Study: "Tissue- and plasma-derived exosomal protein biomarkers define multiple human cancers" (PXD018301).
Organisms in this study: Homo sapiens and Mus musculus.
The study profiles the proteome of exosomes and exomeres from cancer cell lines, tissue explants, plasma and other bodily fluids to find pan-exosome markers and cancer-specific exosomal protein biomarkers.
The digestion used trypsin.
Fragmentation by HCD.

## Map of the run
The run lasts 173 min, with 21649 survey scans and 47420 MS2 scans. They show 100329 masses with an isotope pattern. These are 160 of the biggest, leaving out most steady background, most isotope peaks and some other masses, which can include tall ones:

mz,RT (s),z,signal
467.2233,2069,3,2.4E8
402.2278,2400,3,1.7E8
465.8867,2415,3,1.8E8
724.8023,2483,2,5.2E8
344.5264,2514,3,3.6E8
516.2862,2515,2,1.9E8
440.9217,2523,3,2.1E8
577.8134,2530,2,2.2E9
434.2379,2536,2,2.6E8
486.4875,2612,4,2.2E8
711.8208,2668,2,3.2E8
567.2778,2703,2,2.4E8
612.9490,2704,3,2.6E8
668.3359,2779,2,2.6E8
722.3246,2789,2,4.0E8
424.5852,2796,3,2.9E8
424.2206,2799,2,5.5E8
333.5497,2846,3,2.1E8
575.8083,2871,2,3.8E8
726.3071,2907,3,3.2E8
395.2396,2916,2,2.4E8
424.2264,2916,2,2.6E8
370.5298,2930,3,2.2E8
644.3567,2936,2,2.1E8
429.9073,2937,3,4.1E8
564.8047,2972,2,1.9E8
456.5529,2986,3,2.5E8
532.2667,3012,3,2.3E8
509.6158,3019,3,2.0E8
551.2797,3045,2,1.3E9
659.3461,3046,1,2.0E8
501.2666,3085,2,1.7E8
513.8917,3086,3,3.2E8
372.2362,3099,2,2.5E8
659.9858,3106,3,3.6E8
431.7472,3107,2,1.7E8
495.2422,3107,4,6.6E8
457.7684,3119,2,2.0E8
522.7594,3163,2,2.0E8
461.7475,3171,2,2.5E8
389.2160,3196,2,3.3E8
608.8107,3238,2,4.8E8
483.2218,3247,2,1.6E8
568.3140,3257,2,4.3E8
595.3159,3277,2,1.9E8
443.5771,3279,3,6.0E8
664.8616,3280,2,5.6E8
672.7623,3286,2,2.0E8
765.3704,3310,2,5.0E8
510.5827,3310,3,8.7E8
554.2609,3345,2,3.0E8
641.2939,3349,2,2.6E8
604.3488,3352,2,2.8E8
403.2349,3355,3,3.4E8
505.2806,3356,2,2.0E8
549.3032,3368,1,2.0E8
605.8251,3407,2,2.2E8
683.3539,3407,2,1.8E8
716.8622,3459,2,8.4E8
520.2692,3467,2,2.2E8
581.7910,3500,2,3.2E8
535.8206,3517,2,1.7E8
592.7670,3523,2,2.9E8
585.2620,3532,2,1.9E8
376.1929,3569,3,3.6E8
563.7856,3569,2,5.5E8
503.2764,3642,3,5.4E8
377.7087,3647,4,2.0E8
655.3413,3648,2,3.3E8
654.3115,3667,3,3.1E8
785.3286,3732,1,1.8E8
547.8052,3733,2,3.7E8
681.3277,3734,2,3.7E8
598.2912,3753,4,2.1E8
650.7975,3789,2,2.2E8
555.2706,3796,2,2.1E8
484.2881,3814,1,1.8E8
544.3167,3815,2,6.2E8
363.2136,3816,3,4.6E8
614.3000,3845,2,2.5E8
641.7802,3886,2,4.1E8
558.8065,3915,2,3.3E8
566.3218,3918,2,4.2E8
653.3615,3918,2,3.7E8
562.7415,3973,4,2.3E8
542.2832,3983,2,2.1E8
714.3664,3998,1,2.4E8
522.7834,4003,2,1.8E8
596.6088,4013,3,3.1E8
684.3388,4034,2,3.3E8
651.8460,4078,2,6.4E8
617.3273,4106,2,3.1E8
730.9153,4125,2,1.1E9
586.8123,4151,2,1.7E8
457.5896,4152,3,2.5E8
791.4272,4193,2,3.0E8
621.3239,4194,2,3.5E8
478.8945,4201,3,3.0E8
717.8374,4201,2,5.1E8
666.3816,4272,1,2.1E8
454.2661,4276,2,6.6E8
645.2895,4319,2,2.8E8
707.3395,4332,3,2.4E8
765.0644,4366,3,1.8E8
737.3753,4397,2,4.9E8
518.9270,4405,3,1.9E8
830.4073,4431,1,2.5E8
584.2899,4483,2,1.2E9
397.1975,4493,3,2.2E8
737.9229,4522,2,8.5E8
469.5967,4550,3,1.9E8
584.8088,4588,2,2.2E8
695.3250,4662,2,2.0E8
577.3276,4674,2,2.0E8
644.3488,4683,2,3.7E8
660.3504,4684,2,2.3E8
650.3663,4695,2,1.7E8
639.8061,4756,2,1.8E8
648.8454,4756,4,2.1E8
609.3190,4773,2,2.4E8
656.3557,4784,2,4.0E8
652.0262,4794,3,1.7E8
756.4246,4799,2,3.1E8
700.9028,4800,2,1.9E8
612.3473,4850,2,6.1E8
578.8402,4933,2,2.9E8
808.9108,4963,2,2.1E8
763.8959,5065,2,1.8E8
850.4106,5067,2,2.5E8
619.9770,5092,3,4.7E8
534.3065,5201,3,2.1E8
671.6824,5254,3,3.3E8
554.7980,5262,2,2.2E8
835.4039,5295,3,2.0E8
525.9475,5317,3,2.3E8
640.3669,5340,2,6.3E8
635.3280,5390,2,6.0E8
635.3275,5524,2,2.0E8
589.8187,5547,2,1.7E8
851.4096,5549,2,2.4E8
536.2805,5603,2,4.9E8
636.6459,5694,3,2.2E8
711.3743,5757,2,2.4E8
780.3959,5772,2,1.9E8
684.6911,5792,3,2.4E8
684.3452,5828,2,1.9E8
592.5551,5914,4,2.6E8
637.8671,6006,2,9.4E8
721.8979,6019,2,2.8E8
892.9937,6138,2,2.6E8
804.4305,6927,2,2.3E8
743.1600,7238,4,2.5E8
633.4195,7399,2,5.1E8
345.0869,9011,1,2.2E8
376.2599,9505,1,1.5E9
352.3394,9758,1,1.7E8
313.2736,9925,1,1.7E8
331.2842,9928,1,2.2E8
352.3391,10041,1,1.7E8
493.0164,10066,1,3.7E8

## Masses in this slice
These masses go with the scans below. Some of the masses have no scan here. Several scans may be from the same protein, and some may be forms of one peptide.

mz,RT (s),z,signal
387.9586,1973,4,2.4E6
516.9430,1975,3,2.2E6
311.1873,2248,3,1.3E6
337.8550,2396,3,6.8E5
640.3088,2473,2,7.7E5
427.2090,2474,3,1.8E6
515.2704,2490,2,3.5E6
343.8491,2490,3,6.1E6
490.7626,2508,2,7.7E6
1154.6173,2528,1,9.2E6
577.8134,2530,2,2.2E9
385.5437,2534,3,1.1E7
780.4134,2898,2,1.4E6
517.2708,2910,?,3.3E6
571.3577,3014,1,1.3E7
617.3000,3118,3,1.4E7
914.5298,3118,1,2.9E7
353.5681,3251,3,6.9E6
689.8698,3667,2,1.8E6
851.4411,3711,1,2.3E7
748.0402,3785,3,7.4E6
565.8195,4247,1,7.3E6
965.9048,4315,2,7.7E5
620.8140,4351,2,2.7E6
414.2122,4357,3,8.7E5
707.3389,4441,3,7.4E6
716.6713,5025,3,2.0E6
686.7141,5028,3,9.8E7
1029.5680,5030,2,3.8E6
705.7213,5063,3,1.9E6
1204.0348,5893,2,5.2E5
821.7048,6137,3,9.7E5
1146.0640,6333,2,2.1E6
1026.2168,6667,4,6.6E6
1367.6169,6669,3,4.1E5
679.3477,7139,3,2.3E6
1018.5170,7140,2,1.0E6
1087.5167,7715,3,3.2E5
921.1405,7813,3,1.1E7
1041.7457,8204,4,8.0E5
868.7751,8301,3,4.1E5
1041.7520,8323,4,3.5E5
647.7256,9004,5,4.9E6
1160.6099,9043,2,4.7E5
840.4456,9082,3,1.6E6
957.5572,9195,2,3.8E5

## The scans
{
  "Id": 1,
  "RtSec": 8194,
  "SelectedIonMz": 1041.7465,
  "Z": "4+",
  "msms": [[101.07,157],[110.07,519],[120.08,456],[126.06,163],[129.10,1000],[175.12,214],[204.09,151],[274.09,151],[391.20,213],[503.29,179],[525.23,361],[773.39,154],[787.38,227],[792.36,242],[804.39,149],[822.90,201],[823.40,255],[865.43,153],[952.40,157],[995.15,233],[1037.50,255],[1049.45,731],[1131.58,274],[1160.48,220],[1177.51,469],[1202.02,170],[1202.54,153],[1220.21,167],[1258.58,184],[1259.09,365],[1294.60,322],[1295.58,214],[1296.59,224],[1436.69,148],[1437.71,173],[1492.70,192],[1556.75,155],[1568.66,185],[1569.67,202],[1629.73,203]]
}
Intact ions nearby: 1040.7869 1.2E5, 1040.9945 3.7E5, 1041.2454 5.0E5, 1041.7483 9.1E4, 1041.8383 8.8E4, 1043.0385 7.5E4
Ranking:
1. KFDLGQDVIDFTGHALALYR[Deamidated]TDDYLDQPC[Carbamidomethyl]YETINR (0.10)
2. KFDLGQDVIDFTGHALALYRTDDYLDQPC[Carbamidomethyl]YETINR at M+1 (0.10)
3. KFDLGQDVIDFTGHALALYRTDDYLDQ[Deamidated]PC[Carbamidomethyl]YETINR (0.05)
Assigned peaks, assuming the first:
175.12,y1
503.29,y4
1295.58,y10
1258.58,y32^3
391.20,b3
804.39,b7
1131.58,b10
1436.69,b13
787.38,b14^2
822.90,b15^2
1492.70,b26^2
1556.75,b27^2
1037.50,prec-NH3^4
101.07,immonium Q
110.07,immonium H
120.08,immonium F
823.40,b15^2 M+1
1296.59,y10 M+1

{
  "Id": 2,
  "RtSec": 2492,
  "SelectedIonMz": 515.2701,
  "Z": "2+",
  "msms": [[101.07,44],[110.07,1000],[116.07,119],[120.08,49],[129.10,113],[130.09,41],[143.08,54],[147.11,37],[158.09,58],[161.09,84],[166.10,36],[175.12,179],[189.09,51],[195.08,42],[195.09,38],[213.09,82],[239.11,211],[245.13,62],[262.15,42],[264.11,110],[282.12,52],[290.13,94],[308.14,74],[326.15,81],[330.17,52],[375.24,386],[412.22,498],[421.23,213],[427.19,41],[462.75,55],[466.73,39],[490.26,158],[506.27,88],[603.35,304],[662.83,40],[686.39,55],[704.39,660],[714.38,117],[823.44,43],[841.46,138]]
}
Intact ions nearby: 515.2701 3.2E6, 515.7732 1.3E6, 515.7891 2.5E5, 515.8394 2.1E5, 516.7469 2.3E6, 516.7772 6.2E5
Ranking:
1. STHTLDLSR (0.99)
Assigned peaks:
175.12,y1
262.15,y2
375.24,y3
490.26,y4
603.35,y5
704.39,y6
841.46,y7
421.23,y7^2
189.09,b2
326.15,b3
427.19,b4
158.09,y1-NH3
245.13,y2-NH3
686.39,y6-H2O
823.44,y7-H2O
412.22,y7-H2O^2
462.75,y8-H2O^2
308.14,b3-H2O
161.09,a2
506.27,prec-H2O^2
239.11,internal TH
330.17,internal TLD
110.07,immonium H

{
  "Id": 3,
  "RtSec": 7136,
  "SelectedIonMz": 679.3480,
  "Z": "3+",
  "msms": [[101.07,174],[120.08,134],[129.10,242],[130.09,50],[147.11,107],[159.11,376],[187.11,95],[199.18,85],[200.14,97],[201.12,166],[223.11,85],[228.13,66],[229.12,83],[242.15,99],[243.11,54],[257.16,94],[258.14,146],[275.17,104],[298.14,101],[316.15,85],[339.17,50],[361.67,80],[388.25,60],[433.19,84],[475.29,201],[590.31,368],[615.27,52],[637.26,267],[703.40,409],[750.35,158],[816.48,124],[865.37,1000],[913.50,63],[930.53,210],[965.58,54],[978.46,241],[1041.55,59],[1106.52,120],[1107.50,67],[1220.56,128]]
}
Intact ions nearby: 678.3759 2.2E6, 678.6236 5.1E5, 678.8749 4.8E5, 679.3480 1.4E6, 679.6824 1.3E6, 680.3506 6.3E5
Ranking:
1. SYRDDIDLQNLIDSLQK (0.99)
Assigned peaks:
147.11,y1
275.17,y2
388.25,y3
475.29,y4
590.31,y5
703.40,y6
816.48,y7
930.53,y8
637.26,b5
750.35,b6
865.37,b7
433.19,b7^2
978.46,b8
1106.52,b9
1220.56,b10
129.10,y1-H2O
130.09,y1-NH3
257.16,y2-H2O
258.14,y2-NH3
913.50,y8-NH3
1041.55,y9-NH3
223.11,a2
200.14,internal NL-CO
201.12,internal SL
228.13,internal NL
229.12,internal DI
242.15,internal LQ
243.11,internal QN
298.14,internal IDS-H2O
316.15,internal IDS
101.07,immonium Q

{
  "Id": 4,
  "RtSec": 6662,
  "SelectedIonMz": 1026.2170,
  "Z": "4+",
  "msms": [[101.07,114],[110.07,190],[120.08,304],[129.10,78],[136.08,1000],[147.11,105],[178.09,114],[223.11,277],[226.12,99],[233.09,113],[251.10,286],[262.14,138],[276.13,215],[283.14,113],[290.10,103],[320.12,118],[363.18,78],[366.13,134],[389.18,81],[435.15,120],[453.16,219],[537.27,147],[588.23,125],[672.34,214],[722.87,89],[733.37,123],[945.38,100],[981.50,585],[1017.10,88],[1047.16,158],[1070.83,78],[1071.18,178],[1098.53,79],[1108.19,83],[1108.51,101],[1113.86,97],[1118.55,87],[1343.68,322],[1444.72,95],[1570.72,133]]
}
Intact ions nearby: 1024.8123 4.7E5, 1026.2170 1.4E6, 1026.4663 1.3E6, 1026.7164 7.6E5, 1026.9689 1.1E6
Ranking:
1. YSSDYFQAPSDYRYYPYQSFQTPQHPSFLFQDK at M+1 (0.55)
2. YSSDYFQAPSDYRYYPYQSFQ[Deamidated]TPQHPSFLFQDK (0.15)
3. YSSDYFQAPSDYRYYPYQ[Deamidated]SFQTPQHPSFLFQDK (0.15)
The extra dalton could be deamidation or an isotope peak.
Assigned peaks, assuming the first:
147.11,y1
262.14,y2
537.27,y4
981.50,y8
1343.68,y11
672.34,y11^2
1444.72,y12
722.87,y12^2
1047.16,y25^3
1070.83,y26^3
251.10,b2
453.16,b4
129.10,y1-H2O
233.09,b2-H2O
320.12,b3-H2O
435.15,b4-H2O
223.11,a2
226.12,internal PQ
276.13,internal FQ
290.10,internal SSD
363.18,internal PQH
366.13,internal SDY
389.18,internal PYQ
101.07,immonium Q
110.07,immonium H
120.08,immonium F
136.08,immonium Y
1071.18,y26^3 M+1

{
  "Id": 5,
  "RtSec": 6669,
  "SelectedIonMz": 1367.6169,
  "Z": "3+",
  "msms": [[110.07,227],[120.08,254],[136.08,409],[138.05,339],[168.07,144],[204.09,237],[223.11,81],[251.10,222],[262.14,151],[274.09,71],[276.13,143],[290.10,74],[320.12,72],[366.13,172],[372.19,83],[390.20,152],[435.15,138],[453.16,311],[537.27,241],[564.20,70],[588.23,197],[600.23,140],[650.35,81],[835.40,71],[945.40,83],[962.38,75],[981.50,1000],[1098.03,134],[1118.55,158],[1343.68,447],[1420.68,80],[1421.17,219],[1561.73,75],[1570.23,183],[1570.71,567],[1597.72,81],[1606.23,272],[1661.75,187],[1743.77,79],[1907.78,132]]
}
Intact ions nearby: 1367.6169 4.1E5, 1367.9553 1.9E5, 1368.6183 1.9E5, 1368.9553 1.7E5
Ranking:
1. YSSDYFQAPSDYRYYPYQSFQTPQHPSFLFQDK (0.90)
Assigned peaks:
262.14,y2
390.20,y3
537.27,y4
650.35,y5
981.50,y8
1118.55,y9
1343.68,y11
1098.03,y18^2
1420.68,y22^2
1570.23,y25^2
251.10,b2
453.16,b4
962.38,b8
372.19,y3-H2O
1561.73,y25-NH3^2
320.12,b3-H2O
435.15,b4-H2O
223.11,a2
276.13,internal FQ
290.10,internal SSD
366.13,internal SDY
110.07,immonium H
120.08,immonium F
136.08,immonium Y

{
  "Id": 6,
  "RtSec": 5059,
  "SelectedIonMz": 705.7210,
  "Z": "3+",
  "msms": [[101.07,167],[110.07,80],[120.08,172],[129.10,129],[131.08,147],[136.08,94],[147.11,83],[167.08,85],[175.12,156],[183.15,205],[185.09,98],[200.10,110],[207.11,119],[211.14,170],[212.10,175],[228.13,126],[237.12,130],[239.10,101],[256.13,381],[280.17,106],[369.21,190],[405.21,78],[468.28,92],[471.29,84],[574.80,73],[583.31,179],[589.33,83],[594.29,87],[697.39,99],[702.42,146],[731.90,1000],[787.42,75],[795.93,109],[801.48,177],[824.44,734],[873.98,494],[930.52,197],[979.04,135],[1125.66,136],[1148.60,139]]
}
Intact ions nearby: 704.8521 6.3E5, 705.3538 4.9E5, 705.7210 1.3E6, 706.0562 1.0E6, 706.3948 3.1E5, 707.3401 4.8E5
Ranking:
1. [Carbamidomethyl]-TPIVGQPSIPGGPVRLC[Carbamidomethyl]PGR (0.35)
Assigned peaks:
175.12,y1
583.31,y11^2
731.90,y14^2
795.93,y15^2
824.44,y16^2
873.98,y17^2
930.52,y18^2
979.04,y19^2
256.13,b2
369.21,b3
468.28,b4
1148.60,y11-NH3
574.80,y11-NH3^2
787.42,y15-NH3^2
131.08,a1
228.13,a2
167.08,internal PS-H2O
183.15,internal PI-CO
185.09,internal PS
211.14,internal PI
212.10,internal PGG
101.07,immonium Q

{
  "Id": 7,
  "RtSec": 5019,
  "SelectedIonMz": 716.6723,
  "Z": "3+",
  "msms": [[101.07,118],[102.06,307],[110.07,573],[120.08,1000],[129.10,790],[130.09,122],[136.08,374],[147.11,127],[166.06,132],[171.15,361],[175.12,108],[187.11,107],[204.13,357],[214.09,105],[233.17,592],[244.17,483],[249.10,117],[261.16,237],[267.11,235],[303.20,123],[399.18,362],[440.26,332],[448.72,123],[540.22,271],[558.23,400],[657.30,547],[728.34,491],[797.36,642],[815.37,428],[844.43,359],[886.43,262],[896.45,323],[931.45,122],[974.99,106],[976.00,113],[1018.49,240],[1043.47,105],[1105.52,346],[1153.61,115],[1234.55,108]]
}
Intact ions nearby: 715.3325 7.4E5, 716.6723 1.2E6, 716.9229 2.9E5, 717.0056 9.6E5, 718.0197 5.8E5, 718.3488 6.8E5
Ranking:
1. [Formyl]-HTFSGVASVESSSGEAFHVGK (0.85)
Assigned peaks:
147.11,y1
204.13,y2
303.20,y3
440.26,y4
844.43,y8
931.45,y9
1018.49,y10
1105.52,y11
166.06,b1
267.11,b2
558.23,b5
657.30,b6
728.34,b7
815.37,b8
1043.47,b10
129.10,y1-H2O
130.09,y1-NH3
187.11,y2-NH3
249.10,b2-H2O
540.22,b5-H2O
797.36,b8-H2O
399.18,b8-H2O^2
448.72,b9-H2O^2
102.06,immonium E
110.07,immonium H
120.08,immonium F

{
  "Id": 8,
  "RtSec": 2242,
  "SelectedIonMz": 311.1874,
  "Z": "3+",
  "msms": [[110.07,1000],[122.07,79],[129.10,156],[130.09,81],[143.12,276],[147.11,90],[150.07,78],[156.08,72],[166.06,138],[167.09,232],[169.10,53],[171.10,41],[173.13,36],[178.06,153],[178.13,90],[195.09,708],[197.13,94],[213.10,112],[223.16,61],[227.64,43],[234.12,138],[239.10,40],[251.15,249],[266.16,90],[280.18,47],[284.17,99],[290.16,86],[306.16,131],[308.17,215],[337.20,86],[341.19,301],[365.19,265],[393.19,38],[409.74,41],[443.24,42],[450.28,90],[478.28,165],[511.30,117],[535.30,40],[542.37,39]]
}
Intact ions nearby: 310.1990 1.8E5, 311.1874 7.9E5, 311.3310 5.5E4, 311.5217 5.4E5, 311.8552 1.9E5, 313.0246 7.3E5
Ranking: unknown

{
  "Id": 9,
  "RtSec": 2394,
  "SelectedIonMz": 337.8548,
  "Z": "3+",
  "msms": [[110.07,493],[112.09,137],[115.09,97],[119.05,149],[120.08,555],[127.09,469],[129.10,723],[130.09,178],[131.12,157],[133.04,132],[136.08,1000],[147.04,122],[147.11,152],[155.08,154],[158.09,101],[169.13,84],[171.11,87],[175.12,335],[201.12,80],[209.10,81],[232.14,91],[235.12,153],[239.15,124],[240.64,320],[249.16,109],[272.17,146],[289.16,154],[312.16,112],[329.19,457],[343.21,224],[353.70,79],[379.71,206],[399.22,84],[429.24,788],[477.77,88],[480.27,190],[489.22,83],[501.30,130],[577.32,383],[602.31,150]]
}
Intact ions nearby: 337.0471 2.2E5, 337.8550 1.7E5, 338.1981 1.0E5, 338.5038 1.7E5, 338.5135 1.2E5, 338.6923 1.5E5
Ranking:
1. GPVRLC[Carbamidomethyl]PGR (0.99)
Assigned peaks:
175.12,y1
232.14,y2
329.19,y3
489.22,y4
602.31,y5
379.71,y6^2
429.24,y7^2
477.77,y8^2
155.08,b2
158.09,y1-NH3
312.16,y3-NH3
127.09,a2
112.09,immonium R-NH3
133.04,immonium C(cam)

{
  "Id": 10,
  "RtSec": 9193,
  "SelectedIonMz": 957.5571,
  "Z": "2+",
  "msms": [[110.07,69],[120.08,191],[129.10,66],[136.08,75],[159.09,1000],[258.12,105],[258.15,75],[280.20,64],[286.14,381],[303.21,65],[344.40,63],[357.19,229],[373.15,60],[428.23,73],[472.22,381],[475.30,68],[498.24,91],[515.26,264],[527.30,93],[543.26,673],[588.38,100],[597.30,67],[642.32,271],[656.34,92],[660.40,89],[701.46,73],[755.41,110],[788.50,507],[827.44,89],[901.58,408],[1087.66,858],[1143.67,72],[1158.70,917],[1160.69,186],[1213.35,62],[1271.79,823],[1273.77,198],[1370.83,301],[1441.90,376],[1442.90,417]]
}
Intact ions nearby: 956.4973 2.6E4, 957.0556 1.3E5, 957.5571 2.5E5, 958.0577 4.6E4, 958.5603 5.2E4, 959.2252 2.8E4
Ranking:
1. DGLWAVLAWLSILATRK at M+1 (0.99)
Assigned peaks:
303.21,y2
475.30,y4
588.38,y5
701.46,y6
788.50,y7
901.58,y8
1087.66,y9
1158.70,y10
1271.79,y11
1370.83,y12
1441.90,y13
286.14,b3
472.22,b4
543.26,b5
642.32,b6
755.41,b7
129.10,y1-H2O
258.15,a3
515.26,a5
258.12,internal WA
357.19,internal GLW
428.23,internal GLWA
159.09,immonium W
1442.90,y13 M+1

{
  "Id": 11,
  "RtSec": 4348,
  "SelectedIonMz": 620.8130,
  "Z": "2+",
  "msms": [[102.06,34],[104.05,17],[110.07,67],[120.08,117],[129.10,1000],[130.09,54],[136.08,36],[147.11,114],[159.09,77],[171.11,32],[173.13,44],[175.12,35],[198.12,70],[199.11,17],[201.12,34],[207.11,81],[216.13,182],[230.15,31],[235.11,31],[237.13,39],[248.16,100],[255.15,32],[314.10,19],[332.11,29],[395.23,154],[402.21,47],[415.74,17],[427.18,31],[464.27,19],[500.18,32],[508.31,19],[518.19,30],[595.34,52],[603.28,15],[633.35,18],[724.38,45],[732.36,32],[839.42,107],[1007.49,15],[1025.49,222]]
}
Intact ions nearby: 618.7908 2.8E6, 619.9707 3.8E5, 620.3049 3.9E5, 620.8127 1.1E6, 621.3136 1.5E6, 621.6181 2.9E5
Ranking:
1. SKWDESIFTK (0.99)
Assigned peaks:
147.11,y1
248.16,y2
395.23,y3
508.31,y4
595.34,y5
724.38,y6
839.42,y7
1025.49,y8
216.13,b2
402.21,b3
129.10,y1-H2O
130.09,y1-NH3
230.15,y2-H2O
1007.49,y8-H2O
198.12,b2-H2O
199.11,b2-NH3
173.13,internal SI-CO
201.12,internal SI
314.10,internal DES-H2O
332.11,internal DES
518.19,internal WDES
102.06,immonium E
120.08,immonium F
159.09,immonium W

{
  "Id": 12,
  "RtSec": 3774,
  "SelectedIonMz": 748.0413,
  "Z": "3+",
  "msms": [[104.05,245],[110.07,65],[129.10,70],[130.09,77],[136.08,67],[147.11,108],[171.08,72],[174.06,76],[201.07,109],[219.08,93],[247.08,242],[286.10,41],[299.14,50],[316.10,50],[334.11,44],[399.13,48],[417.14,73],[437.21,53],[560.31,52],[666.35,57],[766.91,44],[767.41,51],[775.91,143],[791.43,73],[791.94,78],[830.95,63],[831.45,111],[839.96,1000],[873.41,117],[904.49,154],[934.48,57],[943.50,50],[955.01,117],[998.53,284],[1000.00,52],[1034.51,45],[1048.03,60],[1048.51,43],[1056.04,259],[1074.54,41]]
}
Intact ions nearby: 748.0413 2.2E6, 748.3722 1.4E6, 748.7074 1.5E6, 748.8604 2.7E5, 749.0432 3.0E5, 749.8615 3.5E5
Ranking:
1. MDSTEPPYSQK[Trimethyl]RYEEIVK (0.35)
Assigned peaks:
147.11,y1
791.43,y12^2
839.96,y13^2
904.49,y14^2
955.01,y15^2
998.53,y16^2
1056.04,y17^2
247.08,b2
334.11,b3
1048.51,b17^2
129.10,y1-H2O
130.09,y1-NH3
830.95,y13-H2O^2
831.45,y13-NH3^2
316.10,b3-H2O
417.14,b4-H2O
219.08,a2
104.05,immonium M
136.08,immonium Y

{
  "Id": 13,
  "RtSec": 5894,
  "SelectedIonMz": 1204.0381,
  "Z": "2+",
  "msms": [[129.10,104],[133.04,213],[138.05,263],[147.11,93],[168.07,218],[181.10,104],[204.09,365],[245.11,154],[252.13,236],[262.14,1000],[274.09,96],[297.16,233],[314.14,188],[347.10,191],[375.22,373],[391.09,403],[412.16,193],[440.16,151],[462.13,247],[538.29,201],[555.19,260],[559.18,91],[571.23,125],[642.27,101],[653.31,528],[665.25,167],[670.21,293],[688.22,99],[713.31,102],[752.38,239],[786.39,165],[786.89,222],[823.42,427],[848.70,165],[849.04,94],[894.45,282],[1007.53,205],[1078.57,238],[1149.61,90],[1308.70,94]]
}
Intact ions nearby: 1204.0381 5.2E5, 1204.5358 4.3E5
Ranking:
1. EPAC[Carbamidomethyl]DDPDTEQAALAAVDYIN[Deamidated]K (0.98)
Assigned peaks:
147.11,y1
262.14,y2
375.22,y3
538.29,y4
653.31,y5
752.38,y6
823.42,y7
894.45,y8
1007.53,y9
1078.57,y10
1149.61,y11
688.22,b6
129.10,y1-H2O
245.11,y2-NH3
440.16,b4-H2O
555.19,b5-H2O
670.21,b6-H2O
314.14,internal PDT
347.10,internal AC[Carbamidomethyl]D
391.09,internal C[Carbamidomethyl]DD
462.13,internal AC[Carbamidomethyl]DD
559.18,internal PAC[Carbamidomethyl]DD
642.27,internal PDTEQA
133.04,immonium C(cam)

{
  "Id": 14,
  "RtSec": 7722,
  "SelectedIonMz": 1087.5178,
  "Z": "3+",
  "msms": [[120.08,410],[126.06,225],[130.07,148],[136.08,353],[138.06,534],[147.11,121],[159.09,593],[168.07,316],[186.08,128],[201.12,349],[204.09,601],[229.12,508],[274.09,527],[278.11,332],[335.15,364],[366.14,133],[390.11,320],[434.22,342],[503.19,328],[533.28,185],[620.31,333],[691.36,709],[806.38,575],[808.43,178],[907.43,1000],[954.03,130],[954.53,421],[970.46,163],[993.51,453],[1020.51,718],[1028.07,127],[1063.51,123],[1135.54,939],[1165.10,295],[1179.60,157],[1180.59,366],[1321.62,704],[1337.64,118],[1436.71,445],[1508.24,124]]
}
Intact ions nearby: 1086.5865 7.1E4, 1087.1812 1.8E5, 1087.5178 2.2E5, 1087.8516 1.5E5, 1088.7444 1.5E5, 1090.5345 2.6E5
Ranking:
1. VEIFYRGQWGTVC[Carbamidomethyl]DNLWDLTDASVVC[Carbamidomethyl]R at M+1 (0.95)
Assigned peaks:
335.15,y2
434.22,y3
533.28,y4
620.31,y5
691.36,y6
806.38,y7
907.43,y8
1020.51,y9
1135.54,y10
1321.62,y11
229.12,b2
808.43,b6
993.51,b8
1179.60,b9
1436.71,b12
201.12,a2
390.11,internal C[Carbamidomethyl]DN
503.19,internal C[Carbamidomethyl]DNL
120.08,immonium F
136.08,immonium Y
159.09,immonium W

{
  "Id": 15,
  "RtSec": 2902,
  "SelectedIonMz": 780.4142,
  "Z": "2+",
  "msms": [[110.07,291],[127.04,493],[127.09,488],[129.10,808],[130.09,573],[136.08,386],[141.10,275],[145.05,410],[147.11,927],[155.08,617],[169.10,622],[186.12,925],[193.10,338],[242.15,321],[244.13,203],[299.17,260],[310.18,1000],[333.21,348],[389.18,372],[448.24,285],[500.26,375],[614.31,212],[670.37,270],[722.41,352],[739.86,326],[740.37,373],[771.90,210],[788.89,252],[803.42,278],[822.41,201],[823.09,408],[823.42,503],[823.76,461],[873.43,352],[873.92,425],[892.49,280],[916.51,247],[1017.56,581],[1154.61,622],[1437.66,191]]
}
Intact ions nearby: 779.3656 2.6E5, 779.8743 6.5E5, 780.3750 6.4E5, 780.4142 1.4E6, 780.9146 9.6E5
Ranking:
1. GYK[Carbamidomethyl]HTLNQIDSVK (0.70)
Assigned peaks:
147.11,y1
333.21,y3
448.24,y4
803.42,y7
916.51,y8
1017.56,y9
1154.61,y10
670.37,y11^2
500.26,b8^2
614.31,b10^2
129.10,y1-H2O
130.09,y1-NH3
389.18,b3-NH3
740.37,b6-NH3
193.10,a2
771.90,prec-NH3^2
110.07,immonium H
136.08,immonium Y

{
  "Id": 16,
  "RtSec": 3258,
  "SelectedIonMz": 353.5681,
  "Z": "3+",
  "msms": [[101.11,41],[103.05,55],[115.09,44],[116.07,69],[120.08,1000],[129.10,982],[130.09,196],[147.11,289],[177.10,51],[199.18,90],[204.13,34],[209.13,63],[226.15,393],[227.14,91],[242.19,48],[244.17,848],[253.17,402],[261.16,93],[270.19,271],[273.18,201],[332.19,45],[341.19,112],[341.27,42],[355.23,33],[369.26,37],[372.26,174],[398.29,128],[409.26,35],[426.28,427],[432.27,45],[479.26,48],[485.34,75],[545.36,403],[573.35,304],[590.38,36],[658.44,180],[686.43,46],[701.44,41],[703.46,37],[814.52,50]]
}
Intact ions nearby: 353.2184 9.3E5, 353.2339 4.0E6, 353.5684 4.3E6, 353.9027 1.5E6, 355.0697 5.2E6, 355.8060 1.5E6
Ranking:
1. LRVGFLKPK at M+1 (0.99)
Assigned peaks:
147.11,y1
244.17,y2
372.26,y3
485.34,y4
270.19,b2
369.26,b3
426.28,b4
573.35,b5
814.52,b7
129.10,y1-H2O
130.09,y1-NH3
226.15,y2-H2O
227.14,y2-NH3
355.23,y3-NH3
253.17,b2-NH3
409.26,b4-NH3
341.27,a3
398.29,a4
545.36,a5
242.19,internal LK
101.11,immonium K
120.08,immonium F

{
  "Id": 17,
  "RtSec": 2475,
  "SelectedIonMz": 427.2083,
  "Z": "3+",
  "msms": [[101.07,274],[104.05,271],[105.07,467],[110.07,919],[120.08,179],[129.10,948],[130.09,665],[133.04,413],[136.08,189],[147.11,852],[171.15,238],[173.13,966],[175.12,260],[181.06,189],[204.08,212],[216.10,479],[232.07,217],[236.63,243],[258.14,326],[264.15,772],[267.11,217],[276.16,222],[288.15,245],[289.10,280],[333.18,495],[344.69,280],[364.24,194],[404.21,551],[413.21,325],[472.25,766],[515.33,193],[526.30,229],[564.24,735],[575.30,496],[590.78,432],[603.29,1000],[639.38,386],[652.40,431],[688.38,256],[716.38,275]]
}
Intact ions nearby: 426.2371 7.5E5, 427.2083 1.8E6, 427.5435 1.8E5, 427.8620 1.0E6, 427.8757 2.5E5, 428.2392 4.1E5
Ranking:
1. VTRDMIC[Carbamidomethyl]AGEK (0.99)
Assigned peaks:
147.11,y1
276.16,y2
333.18,y3
404.21,y4
564.24,y5
590.78,y10^2
472.25,b4
236.63,b4^2
603.29,b5
716.38,b6
129.10,y1-H2O
130.09,y1-NH3
258.14,y2-H2O
173.13,a2
575.30,a5
688.38,a6
204.08,internal C[Carbamidomethyl]A-CO
232.07,internal C[Carbamidomethyl]A
289.10,internal C[Carbamidomethyl]AG
104.05,immonium M
133.04,immonium C(cam)

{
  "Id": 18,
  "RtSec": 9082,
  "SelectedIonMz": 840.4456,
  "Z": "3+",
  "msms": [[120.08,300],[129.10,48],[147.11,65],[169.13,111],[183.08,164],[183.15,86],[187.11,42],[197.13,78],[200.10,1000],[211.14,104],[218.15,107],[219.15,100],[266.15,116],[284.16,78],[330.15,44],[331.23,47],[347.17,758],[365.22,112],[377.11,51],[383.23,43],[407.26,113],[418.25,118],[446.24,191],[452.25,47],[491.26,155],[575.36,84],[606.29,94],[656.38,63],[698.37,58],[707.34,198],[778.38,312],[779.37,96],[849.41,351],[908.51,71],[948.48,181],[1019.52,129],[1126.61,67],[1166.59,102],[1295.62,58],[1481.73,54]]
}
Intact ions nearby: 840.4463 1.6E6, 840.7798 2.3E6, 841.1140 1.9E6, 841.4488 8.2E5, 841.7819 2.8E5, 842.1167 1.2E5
Ranking:
1. AQFVPLPVSVSVEFAVAATDC[Carbamidomethyl]IAK (0.99)
Assigned peaks:
147.11,y1
218.15,y2
331.23,y3
491.26,y4
606.29,y5
707.34,y6
778.38,y7
849.41,y8
948.48,y9
1019.52,y10
1166.59,y11
1295.62,y12
1481.73,y14
200.10,b2
347.17,b3
446.24,b4
656.38,b6
129.10,y1-H2O
183.08,b2-NH3
330.15,b3-NH3
418.25,a4
169.13,internal VP-CO
183.15,internal PL-CO
187.11,internal VS
197.13,internal VP
211.14,internal PL
266.15,internal PVS-H2O
284.16,internal PVS
377.11,internal TDC[Carbamidomethyl]
383.23,internal PVSV
407.26,internal VPLP
120.08,immonium F

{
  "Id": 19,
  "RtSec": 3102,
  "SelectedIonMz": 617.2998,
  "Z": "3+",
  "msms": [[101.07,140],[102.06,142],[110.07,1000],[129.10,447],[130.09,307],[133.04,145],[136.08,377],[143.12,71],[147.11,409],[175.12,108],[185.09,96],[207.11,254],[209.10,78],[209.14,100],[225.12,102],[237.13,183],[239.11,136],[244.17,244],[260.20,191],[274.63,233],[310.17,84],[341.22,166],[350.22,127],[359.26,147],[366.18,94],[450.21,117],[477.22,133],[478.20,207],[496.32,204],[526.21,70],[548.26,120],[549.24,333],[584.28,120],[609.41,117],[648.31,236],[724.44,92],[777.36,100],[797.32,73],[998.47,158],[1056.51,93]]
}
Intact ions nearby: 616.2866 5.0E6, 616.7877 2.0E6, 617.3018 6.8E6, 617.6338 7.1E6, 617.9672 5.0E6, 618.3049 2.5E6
Ranking:
1. QTQHAVEGDC[Carbamidomethyl]DIHVLK (0.90)
Assigned peaks:
147.11,y1
260.20,y2
359.26,y3
496.32,y4
609.41,y5
724.44,y6
1056.51,y9
129.10,y1-H2O
130.09,y1-NH3
584.28,y10-H2O^2
477.22,b4-H2O
478.20,b4-NH3
239.11,b4-H2O^2
548.26,b5-H2O
549.24,b5-NH3
274.63,b5-H2O^2
648.31,b6-NH3
777.36,b7-NH3
101.07,a1
209.10,internal HA
209.14,internal HV-CO
237.13,internal HV
350.22,internal IHV
366.18,internal DIH
526.21,internal C[Carbamidomethyl]DIH
102.06,immonium E
110.07,immonium H
133.04,immonium C(cam)

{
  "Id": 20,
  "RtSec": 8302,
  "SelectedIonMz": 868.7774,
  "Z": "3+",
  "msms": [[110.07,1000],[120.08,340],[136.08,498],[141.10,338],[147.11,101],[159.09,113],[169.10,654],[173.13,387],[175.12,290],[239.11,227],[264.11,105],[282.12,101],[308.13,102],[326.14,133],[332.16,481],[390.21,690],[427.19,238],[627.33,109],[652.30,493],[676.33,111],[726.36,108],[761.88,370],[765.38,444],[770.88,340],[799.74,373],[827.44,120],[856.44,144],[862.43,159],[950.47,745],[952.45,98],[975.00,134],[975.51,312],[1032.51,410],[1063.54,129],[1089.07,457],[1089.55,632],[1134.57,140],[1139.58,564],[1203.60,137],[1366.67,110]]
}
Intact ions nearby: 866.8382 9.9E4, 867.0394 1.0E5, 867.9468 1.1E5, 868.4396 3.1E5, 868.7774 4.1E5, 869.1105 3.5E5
Ranking:
1. STHTLDLSRELSEALGQIFDSQR at M+1 (0.99)
Assigned peaks:
175.12,y1
390.21,y3
652.30,y5
765.38,y6
950.47,y8
1063.54,y9
1134.57,y10
975.00,y17^2
1032.51,y18^2
1089.07,y19^2
1139.58,y20^2
326.14,b3
427.19,b4
627.33,b11^2
770.88,b14^2
827.44,b15^2
308.13,b3-H2O
726.36,b13-H2O^2
761.88,b14-H2O^2
862.43,prec-H2O^3
239.11,internal TH
110.07,immonium H
120.08,immonium F

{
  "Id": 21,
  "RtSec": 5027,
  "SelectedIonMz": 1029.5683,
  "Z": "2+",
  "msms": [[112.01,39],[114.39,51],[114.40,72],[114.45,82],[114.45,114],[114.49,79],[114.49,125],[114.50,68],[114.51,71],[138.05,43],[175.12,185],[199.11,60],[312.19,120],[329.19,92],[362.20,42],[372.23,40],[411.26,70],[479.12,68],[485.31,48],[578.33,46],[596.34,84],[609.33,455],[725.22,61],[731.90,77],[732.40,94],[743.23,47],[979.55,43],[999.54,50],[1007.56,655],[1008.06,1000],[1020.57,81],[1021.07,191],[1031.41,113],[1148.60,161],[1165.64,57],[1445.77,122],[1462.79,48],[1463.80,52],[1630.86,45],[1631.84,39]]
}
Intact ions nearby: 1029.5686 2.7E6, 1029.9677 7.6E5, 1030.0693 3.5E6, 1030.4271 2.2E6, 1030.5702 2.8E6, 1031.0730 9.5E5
Ranking:
1. TPIVGQPSIPGGPVRLC[Carbamidomethyl]PGR (0.90)
Assigned peaks:
175.12,y1
329.19,y3
1165.64,y11
1462.79,y14
731.90,y14^2
199.11,b2
312.19,b3
411.26,b4
596.34,b6
1148.60,y11-NH3
1445.77,y14-NH3
578.33,b6-H2O
732.40,y14^2 M+1
1463.80,y14 M+1

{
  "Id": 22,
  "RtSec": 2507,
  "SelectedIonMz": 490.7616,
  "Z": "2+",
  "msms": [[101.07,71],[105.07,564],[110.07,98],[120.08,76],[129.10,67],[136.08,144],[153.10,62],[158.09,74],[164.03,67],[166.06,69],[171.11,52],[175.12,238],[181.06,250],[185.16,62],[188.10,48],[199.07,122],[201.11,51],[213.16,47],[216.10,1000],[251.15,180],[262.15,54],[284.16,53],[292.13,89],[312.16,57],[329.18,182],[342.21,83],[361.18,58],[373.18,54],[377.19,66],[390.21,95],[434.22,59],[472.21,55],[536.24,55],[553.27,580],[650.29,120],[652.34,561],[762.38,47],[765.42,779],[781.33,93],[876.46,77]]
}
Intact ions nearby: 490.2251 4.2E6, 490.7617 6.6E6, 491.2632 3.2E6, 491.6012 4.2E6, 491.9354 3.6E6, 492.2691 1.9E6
Ranking:
1. SQLVYQSR (0.95)
Assigned peaks:
175.12,y1
262.15,y2
390.21,y3
553.27,y4
652.34,y5
765.42,y6
216.10,b2
329.18,b3
158.09,y1-NH3
373.18,y3-NH3
536.24,y4-NH3
876.46,y7-NH3
199.07,b2-NH3
312.16,b3-NH3
188.10,a2
185.16,internal LV-CO
213.16,internal LV
292.13,internal YQ
101.07,immonium Q
136.08,immonium Y

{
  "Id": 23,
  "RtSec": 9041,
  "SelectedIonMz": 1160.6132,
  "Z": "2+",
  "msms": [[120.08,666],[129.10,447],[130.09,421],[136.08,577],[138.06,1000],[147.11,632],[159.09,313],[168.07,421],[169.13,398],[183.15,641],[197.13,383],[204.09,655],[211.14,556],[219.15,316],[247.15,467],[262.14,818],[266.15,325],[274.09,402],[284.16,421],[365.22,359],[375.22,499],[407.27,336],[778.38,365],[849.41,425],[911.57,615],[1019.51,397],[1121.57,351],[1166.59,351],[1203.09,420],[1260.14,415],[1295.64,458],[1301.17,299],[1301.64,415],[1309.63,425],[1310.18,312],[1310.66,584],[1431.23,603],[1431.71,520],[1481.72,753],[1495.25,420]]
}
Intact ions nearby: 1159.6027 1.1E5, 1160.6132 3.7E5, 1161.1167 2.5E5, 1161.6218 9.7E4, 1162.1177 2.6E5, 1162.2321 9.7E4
Relative to scan 18, the neutral mass is about 199.10 Da lighter. The peaks in common include scan 18's y1, y7, y8, y10, y11, y12 and y14.
Ranking:
1. FVPLPVSVSVEFAVAATDC[Carbamidomethyl]IAK (0.90)
Assigned peaks:
147.11,y1
778.38,y7
849.41,y8
1019.51,y10
1166.59,y11
1295.64,y12
1481.72,y14
247.15,b2
129.10,y1-H2O
130.09,y1-NH3
219.15,a2
266.15,internal PVS-H2O
284.16,internal PVS
407.27,internal VPLP
120.08,immonium F

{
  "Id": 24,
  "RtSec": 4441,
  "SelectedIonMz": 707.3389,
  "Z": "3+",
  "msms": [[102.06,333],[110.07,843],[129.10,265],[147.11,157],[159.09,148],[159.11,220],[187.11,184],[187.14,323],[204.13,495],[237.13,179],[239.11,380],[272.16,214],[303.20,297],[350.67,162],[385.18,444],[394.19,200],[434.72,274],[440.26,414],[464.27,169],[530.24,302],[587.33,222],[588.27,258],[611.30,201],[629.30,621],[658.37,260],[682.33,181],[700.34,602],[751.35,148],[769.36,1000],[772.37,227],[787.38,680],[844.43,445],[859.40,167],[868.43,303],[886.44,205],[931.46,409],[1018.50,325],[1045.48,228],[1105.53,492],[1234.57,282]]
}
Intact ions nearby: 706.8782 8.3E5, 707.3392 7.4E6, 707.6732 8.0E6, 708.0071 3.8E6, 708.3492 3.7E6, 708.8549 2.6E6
Compared with scan 7, the neutral mass is about 28.00 Da lighter. Recurring here: scan 7's y1, y2, y3, y4, y8, y9, y10 and y11. Moved by the same mass: that scan's b2 to 239.11, b5 to 530.24, b6 to 629.30, b7 to 700.34, b8 to 787.38.
Ranking:
1. HTFSGVASVESSSGEAFHVGK (0.99)
Assigned peaks:
147.11,y1
204.13,y2
303.20,y3
440.26,y4
587.33,y5
658.37,y6
844.43,y8
931.46,y9
1018.50,y10
1105.53,y11
1234.57,y12
239.11,b2
530.24,b5
629.30,b6
700.34,b7
350.67,b7^2
787.38,b8
394.19,b8^2
886.44,b9
129.10,y1-H2O
187.11,y2-NH3
859.40,y18-NH3^2
611.30,b6-H2O
682.33,b7-H2O
769.36,b8-H2O
385.18,b8-H2O^2
868.43,b9-H2O
434.72,b9-H2O^2
237.13,internal HV
102.06,immonium E
110.07,immonium H

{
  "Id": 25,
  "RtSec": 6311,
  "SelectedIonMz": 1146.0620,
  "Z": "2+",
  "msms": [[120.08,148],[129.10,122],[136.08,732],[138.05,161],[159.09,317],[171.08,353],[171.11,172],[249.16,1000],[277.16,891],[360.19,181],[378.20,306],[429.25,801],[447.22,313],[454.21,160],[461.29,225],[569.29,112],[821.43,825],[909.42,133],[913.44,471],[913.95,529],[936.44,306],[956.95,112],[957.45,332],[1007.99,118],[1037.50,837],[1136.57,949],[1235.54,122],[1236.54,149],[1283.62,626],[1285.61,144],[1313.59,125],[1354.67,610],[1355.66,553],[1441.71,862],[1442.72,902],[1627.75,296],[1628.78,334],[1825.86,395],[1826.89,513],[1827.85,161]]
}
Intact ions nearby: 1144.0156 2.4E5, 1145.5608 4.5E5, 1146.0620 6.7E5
Ranking:
1. IYTSPTWSAFVTDSSWSARK at M+1 (0.99)
Assigned peaks:
461.29,y4
821.43,y7
1037.50,y9
1136.57,y10
1283.62,y11
1441.71,y13
1825.86,y16
913.44,y16^2
956.95,y17^2
277.16,b2
378.20,b3
936.44,b8
1354.67,b12
129.10,y1-H2O
360.19,b3-H2O
447.22,b4-H2O
249.16,a2
120.08,immonium F
136.08,immonium Y
159.09,immonium W
957.45,y17^2 M+1
1442.72,y13 M+1

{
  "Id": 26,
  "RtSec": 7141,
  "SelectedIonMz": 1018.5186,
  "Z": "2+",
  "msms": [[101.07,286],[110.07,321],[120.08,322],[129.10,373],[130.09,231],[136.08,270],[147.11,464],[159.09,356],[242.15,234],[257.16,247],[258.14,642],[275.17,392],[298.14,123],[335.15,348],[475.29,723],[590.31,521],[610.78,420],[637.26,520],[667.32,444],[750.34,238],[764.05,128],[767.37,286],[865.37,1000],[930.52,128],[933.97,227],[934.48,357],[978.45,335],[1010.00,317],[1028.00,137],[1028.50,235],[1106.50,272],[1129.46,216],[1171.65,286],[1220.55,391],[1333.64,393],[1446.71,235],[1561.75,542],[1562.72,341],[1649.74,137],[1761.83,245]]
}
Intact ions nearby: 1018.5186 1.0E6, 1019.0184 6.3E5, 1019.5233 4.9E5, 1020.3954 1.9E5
The same neutral mass as scan 3, at another charge and at about the same time. Shared peaks include that scan's b8, b9, b10, y1, y2, y4, y5 and y8.
Ranking:
1. SYRDDIDLQNLIDSLQK (0.99)
Assigned peaks:
147.11,y1
275.17,y2
475.29,y4
590.31,y5
930.52,y8
1171.65,y10
637.26,b5
750.34,b6
865.37,b7
978.45,b8
1106.50,b9
1220.55,b10
610.78,b10^2
1333.64,b11
667.32,b11^2
1446.71,b12
1561.75,b13
129.10,y1-H2O
130.09,y1-NH3
257.16,y2-H2O
258.14,y2-NH3
1010.00,prec-NH3^2
242.15,internal LQ
101.07,immonium Q
136.08,immonium Y

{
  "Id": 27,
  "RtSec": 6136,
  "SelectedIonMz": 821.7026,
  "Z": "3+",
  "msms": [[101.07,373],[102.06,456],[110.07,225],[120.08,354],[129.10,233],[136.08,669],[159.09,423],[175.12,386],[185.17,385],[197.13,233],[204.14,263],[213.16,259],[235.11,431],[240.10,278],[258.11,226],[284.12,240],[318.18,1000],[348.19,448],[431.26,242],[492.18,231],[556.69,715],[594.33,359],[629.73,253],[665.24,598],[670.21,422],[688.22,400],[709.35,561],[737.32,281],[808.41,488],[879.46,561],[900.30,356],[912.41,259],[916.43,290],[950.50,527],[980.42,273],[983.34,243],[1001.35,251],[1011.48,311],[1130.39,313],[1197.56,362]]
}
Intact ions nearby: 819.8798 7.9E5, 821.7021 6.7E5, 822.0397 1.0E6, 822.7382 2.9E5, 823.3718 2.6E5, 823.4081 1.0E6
Ranking: none found

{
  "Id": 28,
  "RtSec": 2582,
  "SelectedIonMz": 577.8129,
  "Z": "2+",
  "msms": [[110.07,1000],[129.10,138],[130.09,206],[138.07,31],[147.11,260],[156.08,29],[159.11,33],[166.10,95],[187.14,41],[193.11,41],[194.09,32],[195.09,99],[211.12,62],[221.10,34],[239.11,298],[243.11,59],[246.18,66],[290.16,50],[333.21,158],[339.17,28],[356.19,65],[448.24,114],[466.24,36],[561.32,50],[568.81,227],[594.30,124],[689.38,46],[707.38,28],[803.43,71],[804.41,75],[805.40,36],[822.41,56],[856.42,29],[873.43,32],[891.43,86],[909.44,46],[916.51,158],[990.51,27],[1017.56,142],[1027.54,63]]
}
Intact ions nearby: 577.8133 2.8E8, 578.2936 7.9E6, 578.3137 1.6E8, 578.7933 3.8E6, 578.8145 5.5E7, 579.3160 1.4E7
Ranking:
1. HTLNQIDSVK (0.99)
Assigned peaks:
147.11,y1
246.18,y2
333.21,y3
448.24,y4
561.32,y5
689.38,y6
803.43,y7
916.51,y8
1017.56,y9
239.11,b2
466.24,b4
594.30,b5
707.38,b6
822.41,b7
909.44,b8
129.10,y1-H2O
130.09,y1-NH3
221.10,b2-H2O
891.43,b8-H2O
211.12,a2
568.81,prec-H2O^2
243.11,internal NQ
356.19,internal LNQ
110.07,immonium H

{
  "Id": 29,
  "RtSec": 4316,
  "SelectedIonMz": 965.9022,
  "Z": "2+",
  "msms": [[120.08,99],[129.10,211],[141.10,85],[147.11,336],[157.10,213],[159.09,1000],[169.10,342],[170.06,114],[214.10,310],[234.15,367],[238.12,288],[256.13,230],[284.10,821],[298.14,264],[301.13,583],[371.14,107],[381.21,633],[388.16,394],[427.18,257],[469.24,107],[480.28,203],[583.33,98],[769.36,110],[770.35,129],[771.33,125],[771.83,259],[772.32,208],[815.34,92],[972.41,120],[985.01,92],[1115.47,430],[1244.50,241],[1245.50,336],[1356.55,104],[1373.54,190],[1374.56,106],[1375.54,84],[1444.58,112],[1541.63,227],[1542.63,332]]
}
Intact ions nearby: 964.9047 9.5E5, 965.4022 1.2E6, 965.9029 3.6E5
Ranking: not identified

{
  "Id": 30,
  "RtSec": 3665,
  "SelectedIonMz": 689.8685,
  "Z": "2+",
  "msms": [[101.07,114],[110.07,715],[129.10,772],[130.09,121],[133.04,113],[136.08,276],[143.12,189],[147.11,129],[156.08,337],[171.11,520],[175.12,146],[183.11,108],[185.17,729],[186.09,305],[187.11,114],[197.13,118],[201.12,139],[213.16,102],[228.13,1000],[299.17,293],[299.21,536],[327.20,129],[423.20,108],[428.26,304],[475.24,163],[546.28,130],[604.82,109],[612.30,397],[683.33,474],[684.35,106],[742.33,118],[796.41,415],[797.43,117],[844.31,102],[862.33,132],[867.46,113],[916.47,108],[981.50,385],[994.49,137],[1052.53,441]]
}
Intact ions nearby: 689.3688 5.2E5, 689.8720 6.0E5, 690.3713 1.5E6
Ranking:
1. VAGVANALAHRYH (0.99)
Assigned peaks:
156.08,y1
475.24,y3
612.30,y4
683.33,y5
796.41,y6
867.46,y7
981.50,y8
1052.53,y9
604.82,y11^2
171.11,b2
228.13,b3
327.20,b4
143.12,a2
299.21,a4
186.09,internal AN
299.17,internal NAL
110.07,immonium H
136.08,immonium Y

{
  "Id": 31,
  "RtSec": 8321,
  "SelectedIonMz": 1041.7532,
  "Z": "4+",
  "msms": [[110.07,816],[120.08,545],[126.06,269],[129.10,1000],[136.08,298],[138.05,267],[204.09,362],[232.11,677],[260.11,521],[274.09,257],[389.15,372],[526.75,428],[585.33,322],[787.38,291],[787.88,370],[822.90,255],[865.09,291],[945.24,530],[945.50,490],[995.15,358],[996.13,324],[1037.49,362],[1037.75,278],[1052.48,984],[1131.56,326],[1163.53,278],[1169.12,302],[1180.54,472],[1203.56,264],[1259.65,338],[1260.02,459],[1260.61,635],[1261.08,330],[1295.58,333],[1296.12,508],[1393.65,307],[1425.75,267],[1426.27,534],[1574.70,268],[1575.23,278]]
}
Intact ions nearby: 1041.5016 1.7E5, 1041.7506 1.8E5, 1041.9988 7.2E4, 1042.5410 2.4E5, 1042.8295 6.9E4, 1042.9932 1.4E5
Ranking:
1. KFDLGQDVIDFTGHALALYRTDDYLDQPC[Carbamidomethyl]YETINR at M+1 (0.40)
Assigned peaks:
1052.48,y8
526.75,y8^2
1180.54,y9
1295.58,y10
1203.56,y19^2
1131.56,b10
787.38,b14^2
822.90,b15^2
995.15,b26^3
1163.53,y9-NH3
1260.61,b11-H2O
110.07,immonium H
120.08,immonium F
136.08,immonium Y
787.88,b14^2 M+1

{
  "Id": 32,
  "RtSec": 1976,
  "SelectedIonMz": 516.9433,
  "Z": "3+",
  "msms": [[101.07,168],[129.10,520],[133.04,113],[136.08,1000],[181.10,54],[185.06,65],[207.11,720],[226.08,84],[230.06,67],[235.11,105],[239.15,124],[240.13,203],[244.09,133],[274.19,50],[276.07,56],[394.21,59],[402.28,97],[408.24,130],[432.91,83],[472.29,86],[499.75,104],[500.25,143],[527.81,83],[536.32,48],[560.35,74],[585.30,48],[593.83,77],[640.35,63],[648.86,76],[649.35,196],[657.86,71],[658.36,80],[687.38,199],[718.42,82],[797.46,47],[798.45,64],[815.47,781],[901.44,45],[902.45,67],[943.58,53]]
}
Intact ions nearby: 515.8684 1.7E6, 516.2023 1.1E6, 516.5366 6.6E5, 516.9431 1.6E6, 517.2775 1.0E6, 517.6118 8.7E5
Ranking:
1. AYQDQKPGTSGLRK (0.99)
Assigned peaks:
560.35,y5
718.42,y7
815.47,y8
408.24,y8^2
472.29,y9^2
536.32,y10^2
593.83,y11^2
657.86,y12^2
235.11,b2
129.10,y1-H2O
797.46,y8-H2O
798.45,y8-NH3
527.81,y10-NH3^2
648.86,y12-H2O^2
649.35,y12-NH3^2
207.11,a2
244.09,internal QD
500.25,internal QDQK
101.07,immonium Q
136.08,immonium Y
658.36,y12^2 M+1

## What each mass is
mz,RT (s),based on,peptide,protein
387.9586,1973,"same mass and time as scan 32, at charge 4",AYQDQKPGTSGLRK,PGM1
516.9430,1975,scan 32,AYQDQKPGTSGLRK,PGM1
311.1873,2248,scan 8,not assigned,-
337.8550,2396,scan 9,GPVRLC[Carbamidomethyl]PGR,"AHSG of Bos taurus, a contaminant"
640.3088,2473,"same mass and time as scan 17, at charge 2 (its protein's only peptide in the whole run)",VTRDMIC[Carbamidomethyl]AGEK,MASP1 (rests on one peptide)
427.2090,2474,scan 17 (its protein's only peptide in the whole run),VTRDMIC[Carbamidomethyl]AGEK,MASP1 (rests on one peptide)
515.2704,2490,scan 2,STHTLDLSR,LGALS3BP
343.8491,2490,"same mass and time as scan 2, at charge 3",STHTLDLSR,LGALS3BP
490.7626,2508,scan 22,SQLVYQSR,LGALS3BP
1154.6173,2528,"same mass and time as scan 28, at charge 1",HTLNQIDSVK,"AHSG of Bos taurus, a contaminant"
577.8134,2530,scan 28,HTLNQIDSVK,"AHSG of Bos taurus, a contaminant"
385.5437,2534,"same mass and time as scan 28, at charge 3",HTLNQIDSVK,"AHSG of Bos taurus, a contaminant"
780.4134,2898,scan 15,GYK[Carbamidomethyl]HTLNQIDSVK (uncertain),"AHSG of Bos taurus, a contaminant, if the peptide is right"
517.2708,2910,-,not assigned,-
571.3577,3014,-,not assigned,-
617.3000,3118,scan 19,QTQHAVEGDC[Carbamidomethyl]DIHVLK,"AHSG of Bos taurus, a contaminant"
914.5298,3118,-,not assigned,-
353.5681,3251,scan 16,LRVGFLKPK at M+1,PRSS23
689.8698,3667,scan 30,VAGVANALAHRYH,"HBB of Bos taurus (or a close relative), a contaminant"
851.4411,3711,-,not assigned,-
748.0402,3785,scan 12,MDSTEPPYSQK[Trimethyl]RYEEIVK (only a guess),"EEF1A1 (or a close relative), if the peptide is right"
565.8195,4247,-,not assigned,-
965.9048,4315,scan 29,not assigned,-
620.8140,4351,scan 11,SKWDESIFTK,TSPAN14
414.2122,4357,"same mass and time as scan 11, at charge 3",SKWDESIFTK,TSPAN14
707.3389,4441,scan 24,HTFSGVASVESSSGEAFHVGK,"AHSG of Bos taurus, a contaminant"
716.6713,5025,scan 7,[Formyl]-HTFSGVASVESSSGEAFHVGK,"AHSG of Bos taurus, a contaminant"
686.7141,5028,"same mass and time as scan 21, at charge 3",TPIVGQPSIPGGPVRLC[Carbamidomethyl]PGR,"AHSG of Bos taurus, a contaminant"
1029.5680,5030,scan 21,TPIVGQPSIPGGPVRLC[Carbamidomethyl]PGR,"AHSG of Bos taurus, a contaminant"
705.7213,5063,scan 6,[Carbamidomethyl]-TPIVGQPSIPGGPVRLC[Carbamidomethyl]PGR (only a guess),"AHSG of Bos taurus, a contaminant, if the peptide is right"
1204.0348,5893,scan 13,EPAC[Carbamidomethyl]DDPDTEQAALAAVDYIN[Deamidated]K,"AHSG of Bos taurus, a contaminant"
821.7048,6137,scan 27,not assigned,-
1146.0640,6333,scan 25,IYTSPTWSAFVTDSSWSARK at M+1,LGALS3BP
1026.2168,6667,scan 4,YSSDYFQAPSDYRYYPYQSFQTPQHPSFLFQDK at M+1 (uncertain),LGALS3BP
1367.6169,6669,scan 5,YSSDYFQAPSDYRYYPYQSFQTPQHPSFLFQDK,LGALS3BP
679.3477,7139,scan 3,SYRDDIDLQNLIDSLQK,TSPAN14
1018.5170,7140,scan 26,SYRDDIDLQNLIDSLQK,TSPAN14
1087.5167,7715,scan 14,VEIFYRGQWGTVC[Carbamidomethyl]DNLWDLTDASVVC[Carbamidomethyl]R at M+1,LGALS3BP
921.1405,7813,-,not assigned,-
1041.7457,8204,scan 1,KFDLGQDVIDFTGHALALYR[Deamidated]TDDYLDQPC[Carbamidomethyl]YETINR (only a guess),"GDI2, if the peptide is right"
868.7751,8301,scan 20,STHTLDLSRELSEALGQIFDSQR at M+1,LGALS3BP
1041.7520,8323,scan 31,KFDLGQDVIDFTGHALALYRTDDYLDQPC[Carbamidomethyl]YETINR at M+1 (only a guess),"GDI2, if the peptide is right"
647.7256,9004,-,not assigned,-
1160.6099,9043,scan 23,FVPLPVSVSVEFAVAATDC[Carbamidomethyl]IAK,"AHSG of Bos taurus, a contaminant"
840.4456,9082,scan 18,AQFVPLPVSVSVEFAVAATDC[Carbamidomethyl]IAK,"AHSG of Bos taurus, a contaminant"
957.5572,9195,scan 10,DGLWAVLAWLSILATRK at M+1,PGM1

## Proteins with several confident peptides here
- Scans 2, 4, 5, 14, 20, 22 and 25: 6 peptides of Galectin-3-binding protein (LGALS3BP, Q08380). These scans cover residues 37-63, 129-151, 408-435 and 442-474 of its 585 residues.
- Scans 3, 11 and 26: 2 peptides of Tetraspanin-14 (TSPAN14, Q8NG11). These scans cover residues 133-149 and 210-219 of its 270 residues.
- Scans 7, 9, 13, 18, 19, 21, 23, 24 and 28: 8 peptides of Alpha-2-HS-glycoprotein (AHSG, P12763, Bos taurus), a common contaminant. These scans cover residues 29-50, 58-67, 105-120, 188-211 and 313-353 of its 359 residues. Scans 6 and 15 may belong here too.
- Scans 10 and 32: 2 peptides of Phosphoglucomutase-1 (PGM1, P36871). These scans cover residues 11-24 and 390-406 of its 562 residues.